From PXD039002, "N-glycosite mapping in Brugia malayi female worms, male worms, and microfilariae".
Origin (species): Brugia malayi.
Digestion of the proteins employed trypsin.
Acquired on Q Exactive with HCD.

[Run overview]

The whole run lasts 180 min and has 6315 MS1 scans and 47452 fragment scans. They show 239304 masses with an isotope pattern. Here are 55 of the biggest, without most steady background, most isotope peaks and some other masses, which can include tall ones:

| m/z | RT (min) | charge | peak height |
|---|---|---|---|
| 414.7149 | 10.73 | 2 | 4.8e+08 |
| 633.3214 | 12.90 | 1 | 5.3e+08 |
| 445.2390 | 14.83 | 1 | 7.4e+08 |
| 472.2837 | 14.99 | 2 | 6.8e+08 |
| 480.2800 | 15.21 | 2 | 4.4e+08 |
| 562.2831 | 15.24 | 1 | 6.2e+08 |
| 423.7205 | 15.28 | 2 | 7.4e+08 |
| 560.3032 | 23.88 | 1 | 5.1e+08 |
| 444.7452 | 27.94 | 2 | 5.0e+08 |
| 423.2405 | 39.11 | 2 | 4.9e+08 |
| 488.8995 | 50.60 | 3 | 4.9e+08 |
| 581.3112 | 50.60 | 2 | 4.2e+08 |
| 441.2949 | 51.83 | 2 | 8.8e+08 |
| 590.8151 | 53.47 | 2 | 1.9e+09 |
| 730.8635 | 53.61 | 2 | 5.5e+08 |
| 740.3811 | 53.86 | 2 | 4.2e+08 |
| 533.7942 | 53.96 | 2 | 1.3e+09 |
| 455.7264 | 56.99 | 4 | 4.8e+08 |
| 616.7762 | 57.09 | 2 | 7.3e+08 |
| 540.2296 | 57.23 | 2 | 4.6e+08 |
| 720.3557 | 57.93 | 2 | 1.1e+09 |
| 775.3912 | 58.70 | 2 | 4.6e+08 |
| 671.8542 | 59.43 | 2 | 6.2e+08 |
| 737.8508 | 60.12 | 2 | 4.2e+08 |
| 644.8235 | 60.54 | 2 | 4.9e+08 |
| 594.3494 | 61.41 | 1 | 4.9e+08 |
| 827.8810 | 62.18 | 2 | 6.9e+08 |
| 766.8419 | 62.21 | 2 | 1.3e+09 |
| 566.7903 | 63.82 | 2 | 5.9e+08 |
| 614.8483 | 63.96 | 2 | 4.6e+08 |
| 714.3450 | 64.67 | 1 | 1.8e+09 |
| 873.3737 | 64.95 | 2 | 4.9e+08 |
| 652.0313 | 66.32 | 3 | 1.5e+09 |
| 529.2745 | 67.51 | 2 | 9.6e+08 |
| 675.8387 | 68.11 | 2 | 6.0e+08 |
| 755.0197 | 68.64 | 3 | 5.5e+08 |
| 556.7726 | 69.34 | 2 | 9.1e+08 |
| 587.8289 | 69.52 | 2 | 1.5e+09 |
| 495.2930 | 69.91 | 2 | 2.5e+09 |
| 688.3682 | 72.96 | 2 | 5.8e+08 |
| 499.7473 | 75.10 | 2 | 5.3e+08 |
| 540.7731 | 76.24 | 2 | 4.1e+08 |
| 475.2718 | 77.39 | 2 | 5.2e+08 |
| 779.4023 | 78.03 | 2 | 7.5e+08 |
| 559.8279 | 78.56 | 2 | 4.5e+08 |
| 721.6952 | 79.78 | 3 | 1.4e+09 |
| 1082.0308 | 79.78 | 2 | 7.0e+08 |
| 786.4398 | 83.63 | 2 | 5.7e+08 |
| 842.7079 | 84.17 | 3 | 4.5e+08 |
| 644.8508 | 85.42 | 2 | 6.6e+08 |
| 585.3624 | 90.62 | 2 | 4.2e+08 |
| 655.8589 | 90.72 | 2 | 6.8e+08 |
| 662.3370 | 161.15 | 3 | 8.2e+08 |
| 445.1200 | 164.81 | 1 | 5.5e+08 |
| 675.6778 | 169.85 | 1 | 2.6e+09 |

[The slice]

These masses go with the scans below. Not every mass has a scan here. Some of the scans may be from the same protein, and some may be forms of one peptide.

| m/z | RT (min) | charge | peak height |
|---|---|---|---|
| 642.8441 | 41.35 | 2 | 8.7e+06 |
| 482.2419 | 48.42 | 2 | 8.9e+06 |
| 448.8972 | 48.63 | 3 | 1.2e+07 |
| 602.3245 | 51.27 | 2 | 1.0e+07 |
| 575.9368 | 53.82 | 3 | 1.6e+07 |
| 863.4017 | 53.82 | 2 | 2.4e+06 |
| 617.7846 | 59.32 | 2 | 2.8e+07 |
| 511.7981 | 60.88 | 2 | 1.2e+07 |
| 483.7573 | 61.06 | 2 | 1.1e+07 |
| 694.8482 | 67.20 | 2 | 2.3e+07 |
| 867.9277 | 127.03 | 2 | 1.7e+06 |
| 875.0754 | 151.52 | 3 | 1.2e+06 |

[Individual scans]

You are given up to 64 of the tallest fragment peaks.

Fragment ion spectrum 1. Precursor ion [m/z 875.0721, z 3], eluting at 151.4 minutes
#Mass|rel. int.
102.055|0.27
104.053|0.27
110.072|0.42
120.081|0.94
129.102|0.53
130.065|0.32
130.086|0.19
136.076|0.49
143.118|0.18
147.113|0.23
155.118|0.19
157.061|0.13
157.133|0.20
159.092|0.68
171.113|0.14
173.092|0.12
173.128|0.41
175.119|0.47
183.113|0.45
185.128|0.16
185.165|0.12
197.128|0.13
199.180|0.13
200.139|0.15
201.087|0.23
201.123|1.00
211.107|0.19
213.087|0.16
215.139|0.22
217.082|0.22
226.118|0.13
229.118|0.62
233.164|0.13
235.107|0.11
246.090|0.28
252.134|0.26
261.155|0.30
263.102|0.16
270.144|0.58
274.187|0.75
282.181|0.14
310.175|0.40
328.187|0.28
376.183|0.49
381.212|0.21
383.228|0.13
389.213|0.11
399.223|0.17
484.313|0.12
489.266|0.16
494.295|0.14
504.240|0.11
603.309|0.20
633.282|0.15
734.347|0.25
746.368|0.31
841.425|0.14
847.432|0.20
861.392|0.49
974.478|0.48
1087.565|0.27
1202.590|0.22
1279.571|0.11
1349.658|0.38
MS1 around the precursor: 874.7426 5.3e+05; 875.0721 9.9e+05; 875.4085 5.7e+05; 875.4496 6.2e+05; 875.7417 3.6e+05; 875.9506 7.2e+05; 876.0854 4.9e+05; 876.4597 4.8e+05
Marked peaks: 147.113 y1 +K, 261.155 y2 +N, 376.183 y3 +D, 489.266 y4 +I, 603.309 y5 +N, 734.347 y6 +M, 847.432 y7 +I, 1279.571 y11, 229.118 b2 +EV, 328.187 b3 +V, 399.223 b4 +A, 841.425 b8, 129.102 y1-H2O, 130.086 y1-NH3, 211.107 b2-H2O, 310.175 b3-H2O, 381.212 b4-H2O, 494.295 b5-H2O, 102.055 a1, 201.123 a2, 104.053 Imm-M, 159.092 Imm-W
Top candidate: EVVALAEEWANMTDSEIMNIDNK isolated at M+1 - more likely than not, 80%; else EVVALAEEWAN(+0.98)MTDSEIMNIDNK - less likely, 15%

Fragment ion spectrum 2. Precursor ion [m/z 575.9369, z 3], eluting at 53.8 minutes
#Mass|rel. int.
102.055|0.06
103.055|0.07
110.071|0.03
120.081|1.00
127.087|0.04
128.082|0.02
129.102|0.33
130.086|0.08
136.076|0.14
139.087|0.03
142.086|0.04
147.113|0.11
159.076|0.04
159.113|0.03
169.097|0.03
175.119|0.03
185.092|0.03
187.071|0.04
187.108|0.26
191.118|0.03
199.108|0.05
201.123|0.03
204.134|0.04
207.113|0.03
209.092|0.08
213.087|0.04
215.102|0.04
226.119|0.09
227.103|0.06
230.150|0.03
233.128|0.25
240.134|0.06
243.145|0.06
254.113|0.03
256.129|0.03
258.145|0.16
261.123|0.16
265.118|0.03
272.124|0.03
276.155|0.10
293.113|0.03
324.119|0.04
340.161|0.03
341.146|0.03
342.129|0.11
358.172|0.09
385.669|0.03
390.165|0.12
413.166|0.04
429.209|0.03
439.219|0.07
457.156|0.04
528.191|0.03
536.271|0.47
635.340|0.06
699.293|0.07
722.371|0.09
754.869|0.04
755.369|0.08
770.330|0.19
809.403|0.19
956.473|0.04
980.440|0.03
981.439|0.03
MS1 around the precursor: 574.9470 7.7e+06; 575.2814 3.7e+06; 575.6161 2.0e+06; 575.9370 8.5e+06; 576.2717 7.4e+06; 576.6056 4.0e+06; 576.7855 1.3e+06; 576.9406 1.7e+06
Marked peaks: 147.113 y1 +K, 276.155 y2 +E, 439.219 y3 +Y, 536.271 y4 +P, 635.340 y5 +V, 722.371 y6 +S, 809.403 y7 +S, 956.473 y8 +F, 243.145 b2 +NK, 358.172 b3 +D, 699.293 b6 +PED, 770.330 b7 +A, 385.669 b7²⁺, 129.102 y1-H2O, 130.086 y1-NH3, 258.145 y2-H2O, 226.119 b2-NH3, 340.161 b3-H2O, 341.146 b3-NH3, 159.076 DA-CO internal, 159.113 SV-CO internal, 169.097 SV-H2O internal, 185.092 DP-CO internal, 187.071 DA internal, 187.108 SV internal, 199.108 PE-CO internal, 209.092 PE-H2O internal, 213.087 DP internal, 227.103 PE internal, 233.128 PY-CO internal, 261.123 PY internal, 265.118 YE-CO internal, 293.113 YE internal, 324.119 DPE-H2O internal, 342.129 DPE internal, 390.165 PYE internal, 413.166 PEDA internal, 457.156 DPED internal, 102.055 Imm-E, 120.081 Imm-F, 136.076 Imm-Y
Top candidate: NKDPEDAFSSVPYEK - almost certain, 99%

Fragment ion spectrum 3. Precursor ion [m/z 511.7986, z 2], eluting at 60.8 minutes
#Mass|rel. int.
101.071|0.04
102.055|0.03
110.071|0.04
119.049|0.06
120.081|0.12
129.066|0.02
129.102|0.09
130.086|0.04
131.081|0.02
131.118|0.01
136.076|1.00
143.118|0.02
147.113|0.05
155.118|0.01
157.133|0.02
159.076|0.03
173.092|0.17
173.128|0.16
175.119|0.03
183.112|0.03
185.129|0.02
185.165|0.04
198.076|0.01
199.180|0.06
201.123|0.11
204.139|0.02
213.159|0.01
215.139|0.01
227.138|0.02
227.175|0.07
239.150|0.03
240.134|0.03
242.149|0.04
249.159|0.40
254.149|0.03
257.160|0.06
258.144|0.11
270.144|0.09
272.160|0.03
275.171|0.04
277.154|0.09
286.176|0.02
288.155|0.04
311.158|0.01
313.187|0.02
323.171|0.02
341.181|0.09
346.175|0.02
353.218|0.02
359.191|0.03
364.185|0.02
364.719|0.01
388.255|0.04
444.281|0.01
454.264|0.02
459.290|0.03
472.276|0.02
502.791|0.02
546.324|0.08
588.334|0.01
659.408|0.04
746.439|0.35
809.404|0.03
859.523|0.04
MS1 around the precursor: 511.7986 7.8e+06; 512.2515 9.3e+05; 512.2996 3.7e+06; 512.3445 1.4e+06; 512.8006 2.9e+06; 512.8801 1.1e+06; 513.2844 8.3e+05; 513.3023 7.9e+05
Marked peaks: 147.113 y1 +K, 275.171 y2 +Q, 388.255 y3 +L, 459.290 y4 +A, 546.324 y5 +S, 659.408 y6 +L, 746.439 y7 +S, 859.523 y8 +L, 277.154 b2 +YL, 364.185 b3 +S, 129.102 y1-H2O, 130.086 y1-NH3, 257.160 y2-H2O, 258.144 y2-NH3, 364.719 y7-H2O²⁺, 346.175 b3-H2O, 249.159 a2, 502.791 prec-H2O²⁺, 131.081 SA-CO internal, 157.133 AL-CO internal, 159.076 SA internal, 173.128 LS-CO internal, 183.112 LS-H2O internal, 185.129 AL internal, 201.123 LS internal, 242.149 LQ internal, 254.149 LSA-H2O internal, 270.144 SLS-H2O internal, 272.160 LSA internal, 288.155 SLS internal, 313.187 ALQ internal, 359.191 SLSA internal, 101.071 Imm-Q, 136.076 Imm-Y
Top candidate: YLSLSALQK - almost certain, 99%

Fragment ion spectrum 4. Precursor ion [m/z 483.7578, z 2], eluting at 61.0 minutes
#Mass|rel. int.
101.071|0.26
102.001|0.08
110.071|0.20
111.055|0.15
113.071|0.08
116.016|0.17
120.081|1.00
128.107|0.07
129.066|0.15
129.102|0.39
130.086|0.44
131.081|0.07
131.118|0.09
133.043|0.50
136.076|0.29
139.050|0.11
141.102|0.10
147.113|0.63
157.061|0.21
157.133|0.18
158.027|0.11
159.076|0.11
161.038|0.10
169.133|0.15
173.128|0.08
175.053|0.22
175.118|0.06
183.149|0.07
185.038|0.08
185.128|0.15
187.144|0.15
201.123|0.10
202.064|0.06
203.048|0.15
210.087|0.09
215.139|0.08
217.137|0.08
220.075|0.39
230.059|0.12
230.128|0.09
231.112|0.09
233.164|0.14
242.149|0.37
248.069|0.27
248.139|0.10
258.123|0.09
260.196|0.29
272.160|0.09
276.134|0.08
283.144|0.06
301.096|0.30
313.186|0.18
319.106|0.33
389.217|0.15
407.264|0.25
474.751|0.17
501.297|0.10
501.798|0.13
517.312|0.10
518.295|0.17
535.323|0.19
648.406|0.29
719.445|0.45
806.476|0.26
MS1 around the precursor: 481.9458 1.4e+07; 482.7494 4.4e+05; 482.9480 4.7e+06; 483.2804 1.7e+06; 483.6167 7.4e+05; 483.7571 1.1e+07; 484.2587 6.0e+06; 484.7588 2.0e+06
Marked peaks: 147.113 y1 +K, 260.196 y2 +L, 407.264 y3 +F, 535.323 y4 +Q, 648.406 y5 +L, 719.445 y6 +A, 806.476 y7 +S, 248.069 b2 +C(+57.02)S, 319.106 b3 +A, 129.102 y1-H2O, 130.086 y1-NH3, 517.312 y4-H2O, 518.295 y4-NH3, 230.059 b2-H2O, 301.096 b3-H2O, 133.043 a1, 220.075 a2, 474.751 prec-H2O²⁺, 131.081 SA-CO internal, 157.133 AL-CO internal, 159.076 SA internal, 185.128 AL internal, 242.149 LQ internal, 248.139 QF-CO internal, 272.160 SAL internal, 276.134 QF internal, 313.186 ALQ internal, 389.217 LQF internal, 101.071 Imm-Q, 120.081 Imm-F
Top candidate: C(+57.02)SALQFLK - almost certain, 99%

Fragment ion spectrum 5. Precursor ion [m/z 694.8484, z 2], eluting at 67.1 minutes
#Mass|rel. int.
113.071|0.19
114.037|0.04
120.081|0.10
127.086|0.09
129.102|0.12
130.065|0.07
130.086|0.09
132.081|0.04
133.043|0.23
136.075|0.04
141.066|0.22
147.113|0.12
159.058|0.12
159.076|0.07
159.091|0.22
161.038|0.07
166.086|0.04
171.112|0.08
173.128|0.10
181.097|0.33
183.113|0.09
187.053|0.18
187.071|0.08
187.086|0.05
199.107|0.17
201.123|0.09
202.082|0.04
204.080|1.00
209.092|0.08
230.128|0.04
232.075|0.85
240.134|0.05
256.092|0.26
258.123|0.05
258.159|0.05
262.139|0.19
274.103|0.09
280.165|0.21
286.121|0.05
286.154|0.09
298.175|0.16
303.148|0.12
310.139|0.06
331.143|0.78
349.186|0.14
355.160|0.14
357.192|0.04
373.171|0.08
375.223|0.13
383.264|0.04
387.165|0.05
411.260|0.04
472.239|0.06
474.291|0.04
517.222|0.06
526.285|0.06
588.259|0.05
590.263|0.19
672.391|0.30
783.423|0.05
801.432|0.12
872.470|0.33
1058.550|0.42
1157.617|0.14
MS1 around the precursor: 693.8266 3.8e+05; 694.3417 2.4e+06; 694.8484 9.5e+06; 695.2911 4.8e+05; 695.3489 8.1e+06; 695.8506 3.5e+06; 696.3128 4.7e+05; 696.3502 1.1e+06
Marked peaks: 147.113 y1 +K, 262.139 y2 +D, 375.223 y3 +I, 474.291 y4 +V, 672.391 y6 +PT, 801.432 y7 +E, 872.470 y8 +A, 1058.550 y9 +W, 1157.617 y10 +V, 232.075 b2 +C(+57.02)A, 331.143 b3 +V, 517.222 b4 +W, 588.259 b5 +A, 129.102 y1-H2O, 130.086 y1-NH3, 783.423 y7-H2O, 133.043 a1, 204.080 a2, 303.148 a3, 171.112 AV internal, 173.128 TV-CO internal, 181.097 PT-H2O internal, 183.113 TV-H2O internal, 199.107 PT internal, 201.123 TV internal, 230.128 WA-CO internal, 258.123 WA internal, 258.159 VW-CO internal, 280.165 PTV-H2O internal, 286.154 VW internal, 298.175 PTV internal, 357.192 AVW internal, 387.165 WAE internal, 411.260 PTVI internal, 526.285 PTVID internal, 159.091 Imm-W
Top candidate: C(+57.02)AVWAEPTVIDK - almost certain, 99%

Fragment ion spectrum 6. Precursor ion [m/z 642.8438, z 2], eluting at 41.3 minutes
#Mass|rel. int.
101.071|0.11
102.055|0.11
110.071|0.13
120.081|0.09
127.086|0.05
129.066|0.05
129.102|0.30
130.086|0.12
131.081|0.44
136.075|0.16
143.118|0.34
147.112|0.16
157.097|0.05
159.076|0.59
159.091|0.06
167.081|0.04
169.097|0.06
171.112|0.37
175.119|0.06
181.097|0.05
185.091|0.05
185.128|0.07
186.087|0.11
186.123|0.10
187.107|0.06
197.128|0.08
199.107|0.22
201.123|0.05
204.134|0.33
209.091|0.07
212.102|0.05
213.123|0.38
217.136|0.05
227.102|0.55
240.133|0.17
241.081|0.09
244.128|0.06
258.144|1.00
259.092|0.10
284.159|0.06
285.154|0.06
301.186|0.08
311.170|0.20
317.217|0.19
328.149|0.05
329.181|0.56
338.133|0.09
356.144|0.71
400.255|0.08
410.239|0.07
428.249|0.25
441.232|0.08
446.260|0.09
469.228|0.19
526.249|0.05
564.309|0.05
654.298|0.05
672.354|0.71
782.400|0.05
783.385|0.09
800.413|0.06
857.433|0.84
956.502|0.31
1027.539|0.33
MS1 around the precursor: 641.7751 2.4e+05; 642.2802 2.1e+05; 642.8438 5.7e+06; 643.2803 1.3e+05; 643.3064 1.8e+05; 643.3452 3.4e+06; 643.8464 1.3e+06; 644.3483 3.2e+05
Marked peaks: 147.112 y1 +K, 204.134 y2 +G, 317.217 y3 +I, 446.260 y4 +E, 672.354 y6 +PE, 800.413 y7 +Q, 857.433 y8 +G, 956.502 y9 +V, 1027.539 y10 +A, 159.076 b2 +SA, 258.144 b3 +V, 329.181 b4 +A, 428.249 b5 +V, 129.102 y1-H2O, 130.086 y1-NH3, 186.123 y2-H2O, 187.107 y2-NH3, 782.400 y7-H2O, 783.385 y7-NH3, 240.133 b3-H2O, 311.170 b4-H2O, 410.239 b5-H2O, 131.081 a2, 301.186 a4, 400.255 a5, 143.118 AV-CO internal, 157.097 VG internal, 171.112 AV internal, 186.087 GQ internal, 199.107 PE-CO internal, 209.091 PE-H2O internal, 227.102 PE internal, 241.081 EE-H2O internal, 259.092 EE internal, 285.154 VGQ internal, 338.133 PEE-H2O internal, 356.144 PEE internal, 469.228 PEEI internal, 526.249 PEEIG internal, 101.071 Imm-Q, 102.055 Imm-E
Top candidate: SAVAVGQPEEIGK - almost certain, 99%

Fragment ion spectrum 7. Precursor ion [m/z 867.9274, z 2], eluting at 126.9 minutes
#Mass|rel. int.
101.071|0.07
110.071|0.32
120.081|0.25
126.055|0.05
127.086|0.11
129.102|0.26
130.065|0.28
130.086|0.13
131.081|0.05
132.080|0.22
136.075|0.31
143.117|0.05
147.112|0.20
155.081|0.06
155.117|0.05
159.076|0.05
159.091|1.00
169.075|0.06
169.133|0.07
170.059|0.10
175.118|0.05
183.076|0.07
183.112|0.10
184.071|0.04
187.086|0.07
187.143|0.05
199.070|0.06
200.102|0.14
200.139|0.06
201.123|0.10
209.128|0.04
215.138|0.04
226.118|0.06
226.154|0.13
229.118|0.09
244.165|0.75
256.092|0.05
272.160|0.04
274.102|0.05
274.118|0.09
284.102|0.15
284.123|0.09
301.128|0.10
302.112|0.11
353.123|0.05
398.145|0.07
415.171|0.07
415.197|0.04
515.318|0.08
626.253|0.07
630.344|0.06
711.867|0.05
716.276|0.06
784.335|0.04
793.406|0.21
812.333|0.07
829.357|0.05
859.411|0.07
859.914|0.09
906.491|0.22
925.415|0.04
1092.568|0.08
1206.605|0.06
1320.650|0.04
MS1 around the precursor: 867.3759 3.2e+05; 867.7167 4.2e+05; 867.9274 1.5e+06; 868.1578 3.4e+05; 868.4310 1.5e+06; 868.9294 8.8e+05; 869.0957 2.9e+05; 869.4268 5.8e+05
Marked peaks: 147.112 y1 +K, 244.165 y2 +P, 515.318 y5 +TGI, 630.344 y6 +D, 793.406 y7 +Y, 906.491 y8 +L, 1092.568 y9 +W, 1206.605 y10 +N, 1320.650 y11 +N, 229.118 b2 +ID, 415.197 b3 +W, 829.357 b6 +NNW, 129.102 y1-H2O, 130.086 y1-NH3, 226.154 y2-H2O, 626.253 b5-NH3, 812.333 b6-NH3, 925.415 b7-NH3, 201.123 a2, 859.411 prec-NH3²⁺, 131.081 TG-CO internal, 159.076 TG internal, 256.092 DTG-H2O internal, 272.160 TGI internal, 274.102 DTG internal, 274.118 DW-CO internal, 301.128 WN internal, 302.112 DW internal, 415.171 WNN internal, 136.075 Imm-Y, 159.091 Imm-W, 859.914 prec-NH3²⁺ 13C
Top candidate: IDWNNWLYDTGIPK - almost certain, 99%

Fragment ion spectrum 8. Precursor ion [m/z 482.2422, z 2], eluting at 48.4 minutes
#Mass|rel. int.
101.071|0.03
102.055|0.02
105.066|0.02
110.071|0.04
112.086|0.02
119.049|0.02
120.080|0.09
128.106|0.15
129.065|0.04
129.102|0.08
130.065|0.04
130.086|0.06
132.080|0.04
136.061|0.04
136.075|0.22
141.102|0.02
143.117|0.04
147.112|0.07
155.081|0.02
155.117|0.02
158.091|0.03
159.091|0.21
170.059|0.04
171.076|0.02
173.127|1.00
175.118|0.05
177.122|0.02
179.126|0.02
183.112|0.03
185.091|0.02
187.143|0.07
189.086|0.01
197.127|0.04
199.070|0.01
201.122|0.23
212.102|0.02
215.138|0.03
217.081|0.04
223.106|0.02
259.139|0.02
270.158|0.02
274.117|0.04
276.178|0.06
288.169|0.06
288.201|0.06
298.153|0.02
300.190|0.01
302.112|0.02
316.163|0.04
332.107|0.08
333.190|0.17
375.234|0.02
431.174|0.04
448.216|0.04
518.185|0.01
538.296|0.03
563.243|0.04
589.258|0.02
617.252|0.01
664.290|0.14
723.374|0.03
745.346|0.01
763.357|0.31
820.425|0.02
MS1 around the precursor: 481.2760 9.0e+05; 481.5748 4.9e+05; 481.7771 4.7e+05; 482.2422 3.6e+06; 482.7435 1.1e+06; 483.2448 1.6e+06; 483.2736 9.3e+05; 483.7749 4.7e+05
Marked peaks: 147.112 y1 +K, 333.190 y2 +W, 448.216 y3 +D, 563.243 y4 +D, 664.290 y5 +T, 763.357 y6 +V, 201.122 b2 +SI, 300.190 b3 +V, 129.102 y1-H2O, 130.086 y1-NH3, 316.163 y2-NH3, 745.346 y6-H2O, 183.112 b2-H2O, 173.127 a2, 189.086 TD-CO internal, 199.070 TD-H2O internal, 217.081 TD internal, 274.117 DW-CO internal, 302.112 DW internal, 332.107 TDD internal, 431.174 VTDD internal, 518.185 TDDW internal, 159.091 Imm-W
Top candidate: SIVTDDWK - almost certain, 99%

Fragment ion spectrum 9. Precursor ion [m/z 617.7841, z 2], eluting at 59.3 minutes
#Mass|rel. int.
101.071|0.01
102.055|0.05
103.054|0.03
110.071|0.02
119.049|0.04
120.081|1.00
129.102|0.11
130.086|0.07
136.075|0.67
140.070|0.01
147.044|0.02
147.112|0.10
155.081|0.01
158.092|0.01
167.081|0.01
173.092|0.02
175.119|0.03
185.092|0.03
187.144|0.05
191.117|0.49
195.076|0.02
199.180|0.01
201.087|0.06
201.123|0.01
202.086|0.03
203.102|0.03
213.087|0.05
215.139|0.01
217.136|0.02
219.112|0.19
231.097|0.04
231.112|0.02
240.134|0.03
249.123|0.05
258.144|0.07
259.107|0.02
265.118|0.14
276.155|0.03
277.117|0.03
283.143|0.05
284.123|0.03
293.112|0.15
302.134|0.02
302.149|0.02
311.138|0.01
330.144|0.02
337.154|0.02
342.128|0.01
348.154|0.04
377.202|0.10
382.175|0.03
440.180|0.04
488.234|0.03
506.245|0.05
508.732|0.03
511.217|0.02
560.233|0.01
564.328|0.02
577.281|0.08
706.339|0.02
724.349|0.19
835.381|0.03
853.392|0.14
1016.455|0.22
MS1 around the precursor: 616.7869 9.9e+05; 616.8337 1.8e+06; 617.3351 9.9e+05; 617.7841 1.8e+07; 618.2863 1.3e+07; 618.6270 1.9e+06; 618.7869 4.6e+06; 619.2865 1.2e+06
Marked peaks: 147.112 y1 +K, 276.155 y2 +E, 377.202 y3 +T, 506.245 y4 +E, 577.281 y5 +A, 724.349 y6 +F, 853.392 y7 +E, 1016.455 y8 +Y, 508.732 y8²⁺, 219.112 b2 +AF, 382.175 b3 +Y, 511.217 b4 +E, 129.102 y1-H2O, 130.086 y1-NH3, 258.144 y2-H2O, 488.234 y4-H2O, 706.339 y6-H2O, 835.381 y7-H2O, 191.117 a2, 173.092 AE-CO internal, 201.087 AE internal, 203.102 ET-CO internal, 213.087 ET-H2O internal, 231.097 ET internal, 249.123 EF-CO internal, 259.107 EF-H2O internal, 265.118 YE-CO internal, 277.117 EF internal, 283.143 FY-CO internal, 284.123 AET-H2O internal, 293.112 YE internal, 302.134 AET internal, 311.138 FY internal, 330.144 EFA-H2O internal, 348.154 EFA internal, 440.180 FYE internal, 102.055 Imm-E, 120.081 Imm-F, 136.075 Imm-Y
Top candidate: AFYEFAETEK - almost certain, 99%

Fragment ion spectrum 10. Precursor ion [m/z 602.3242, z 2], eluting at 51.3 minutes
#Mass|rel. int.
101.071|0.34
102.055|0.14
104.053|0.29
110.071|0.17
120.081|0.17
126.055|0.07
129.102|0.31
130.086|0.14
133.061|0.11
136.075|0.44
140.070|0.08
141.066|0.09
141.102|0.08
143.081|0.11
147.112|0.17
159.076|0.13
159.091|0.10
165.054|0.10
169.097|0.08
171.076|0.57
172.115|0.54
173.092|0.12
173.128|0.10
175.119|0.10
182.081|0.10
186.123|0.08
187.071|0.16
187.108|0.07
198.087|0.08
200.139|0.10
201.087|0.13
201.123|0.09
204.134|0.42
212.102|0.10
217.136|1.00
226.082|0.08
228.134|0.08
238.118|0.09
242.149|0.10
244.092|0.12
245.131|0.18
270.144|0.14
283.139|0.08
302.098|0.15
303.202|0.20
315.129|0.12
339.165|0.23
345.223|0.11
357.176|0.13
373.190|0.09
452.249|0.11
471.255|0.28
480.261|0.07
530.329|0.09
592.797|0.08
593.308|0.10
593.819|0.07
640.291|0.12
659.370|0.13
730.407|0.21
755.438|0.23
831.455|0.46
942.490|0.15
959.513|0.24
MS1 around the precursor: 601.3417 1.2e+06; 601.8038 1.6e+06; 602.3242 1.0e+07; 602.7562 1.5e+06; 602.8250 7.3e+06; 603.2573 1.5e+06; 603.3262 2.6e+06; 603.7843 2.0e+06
Marked peaks: 147.112 y1 +K, 204.134 y2 +G, 303.202 y3 +V, 530.329 y5 +NL, 659.370 y6 +E, 730.407 y7 +A, 831.455 y8 +T, 959.513 y9 +Q, 480.261 y9²⁺, 245.131 b2 +ML, 373.190 b3 +Q, 129.102 y1-H2O, 130.086 y1-NH3, 186.123 y2-H2O, 187.108 y2-NH3, 942.490 y9-NH3, 471.255 y9-H2O²⁺, 217.136 a2, 315.129 AEN internal, 339.165 ENL-H2O internal, 357.176 ENL internal, 101.071 Imm-Q, 102.055 Imm-E, 104.053 Imm-M
Top candidate: MLQTAENLVGK - almost certain, 99%

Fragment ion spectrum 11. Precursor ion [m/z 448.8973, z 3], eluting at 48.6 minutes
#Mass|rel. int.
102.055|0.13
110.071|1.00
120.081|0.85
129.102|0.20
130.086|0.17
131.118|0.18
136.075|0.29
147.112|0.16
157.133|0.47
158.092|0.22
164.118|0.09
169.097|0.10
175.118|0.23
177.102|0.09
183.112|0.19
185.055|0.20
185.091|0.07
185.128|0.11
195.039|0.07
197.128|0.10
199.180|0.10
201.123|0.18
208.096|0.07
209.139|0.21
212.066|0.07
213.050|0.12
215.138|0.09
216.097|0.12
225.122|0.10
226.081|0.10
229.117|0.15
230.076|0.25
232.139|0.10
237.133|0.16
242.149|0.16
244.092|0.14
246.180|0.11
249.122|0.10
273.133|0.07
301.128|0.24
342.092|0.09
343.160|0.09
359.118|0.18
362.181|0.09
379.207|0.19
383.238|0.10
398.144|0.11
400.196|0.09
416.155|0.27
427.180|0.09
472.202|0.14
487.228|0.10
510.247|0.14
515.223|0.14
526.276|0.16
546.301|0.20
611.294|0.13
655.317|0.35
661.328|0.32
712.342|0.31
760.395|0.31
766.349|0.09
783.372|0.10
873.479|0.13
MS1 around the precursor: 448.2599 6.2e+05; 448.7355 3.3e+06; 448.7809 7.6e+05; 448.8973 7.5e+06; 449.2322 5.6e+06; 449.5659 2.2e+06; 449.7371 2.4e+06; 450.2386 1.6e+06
Marked peaks: 147.112 y1 +K, 246.180 y2 +V, 383.238 y3 +H, 546.301 y4 +Y, 661.328 y5 +D, 760.395 y6 +V, 873.479 y7 +I, 229.117 b2 +LD, 343.160 b3 +N, 472.202 b4 +E, 129.102 y1-H2O, 130.086 y1-NH3, 201.123 a2, 359.118 DNE internal, 400.196 YHV internal, 416.155 DYH internal, 515.223 VDYH internal, 102.055 Imm-E, 110.071 Imm-H, 136.075 Imm-Y
Top candidate: LDNEIVDYHVK - almost certain, 99%
Likely co-fragmented peptide: IQEFFGR, charge 2, m/z 448.73; its peaks: 175.118 y1, 232.139 y2, 242.149 b2, 379.207 y3, 526.276 y4, 655.317 y5, 783.372 y6

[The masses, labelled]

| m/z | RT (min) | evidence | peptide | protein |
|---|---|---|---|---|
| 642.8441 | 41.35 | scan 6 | SAVAVGQPEEIGK | bma-ltah-1.2 |
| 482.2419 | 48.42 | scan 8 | SIVTDDWK | bma-ltah-1.2 |
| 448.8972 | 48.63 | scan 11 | LDNEIVDYHVK | bma-ltah-1.2 |
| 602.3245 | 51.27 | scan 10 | MLQTAENLVGK | bma-ltah-1.2 |
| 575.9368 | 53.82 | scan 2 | NKDPEDAFSSVPYEK | bma-ltah-1.2 |
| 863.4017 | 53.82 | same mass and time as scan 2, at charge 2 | NKDPEDAFSSVPYEK | bma-ltah-1.2 |
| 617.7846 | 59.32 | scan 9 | AFYEFAETEK | bma-ltah-1.2 |
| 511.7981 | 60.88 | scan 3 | YLSLSALQK | bma-ltah-1.2 |
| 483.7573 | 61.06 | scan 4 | C(+57.02)SALQFLK | bma-ltah-1.2 |
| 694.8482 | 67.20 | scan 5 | C(+57.02)AVWAEPTVIDK | bma-ltah-1.2 |
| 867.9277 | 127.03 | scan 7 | IDWNNWLYDTGIPK | bma-ltah-1.2 |
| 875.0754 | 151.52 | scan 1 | EVVALAEEWANMTDSEIMNIDNK isolated at M+1 (uncertain) | bma-ltah-1.2 |

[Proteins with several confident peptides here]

- Scans 1, 2, 3, 4, 5, 6, 7, 8, 9, 10 and 11: 11 peptides of Bm13802 (bma-ltah-1.2, A0A0H5S576). These scans cover residues 62-72, 106-113, 165-177, 210-242, 365-379, 411-418, 435-448, 460-482 and 484-492 of its 615 residues.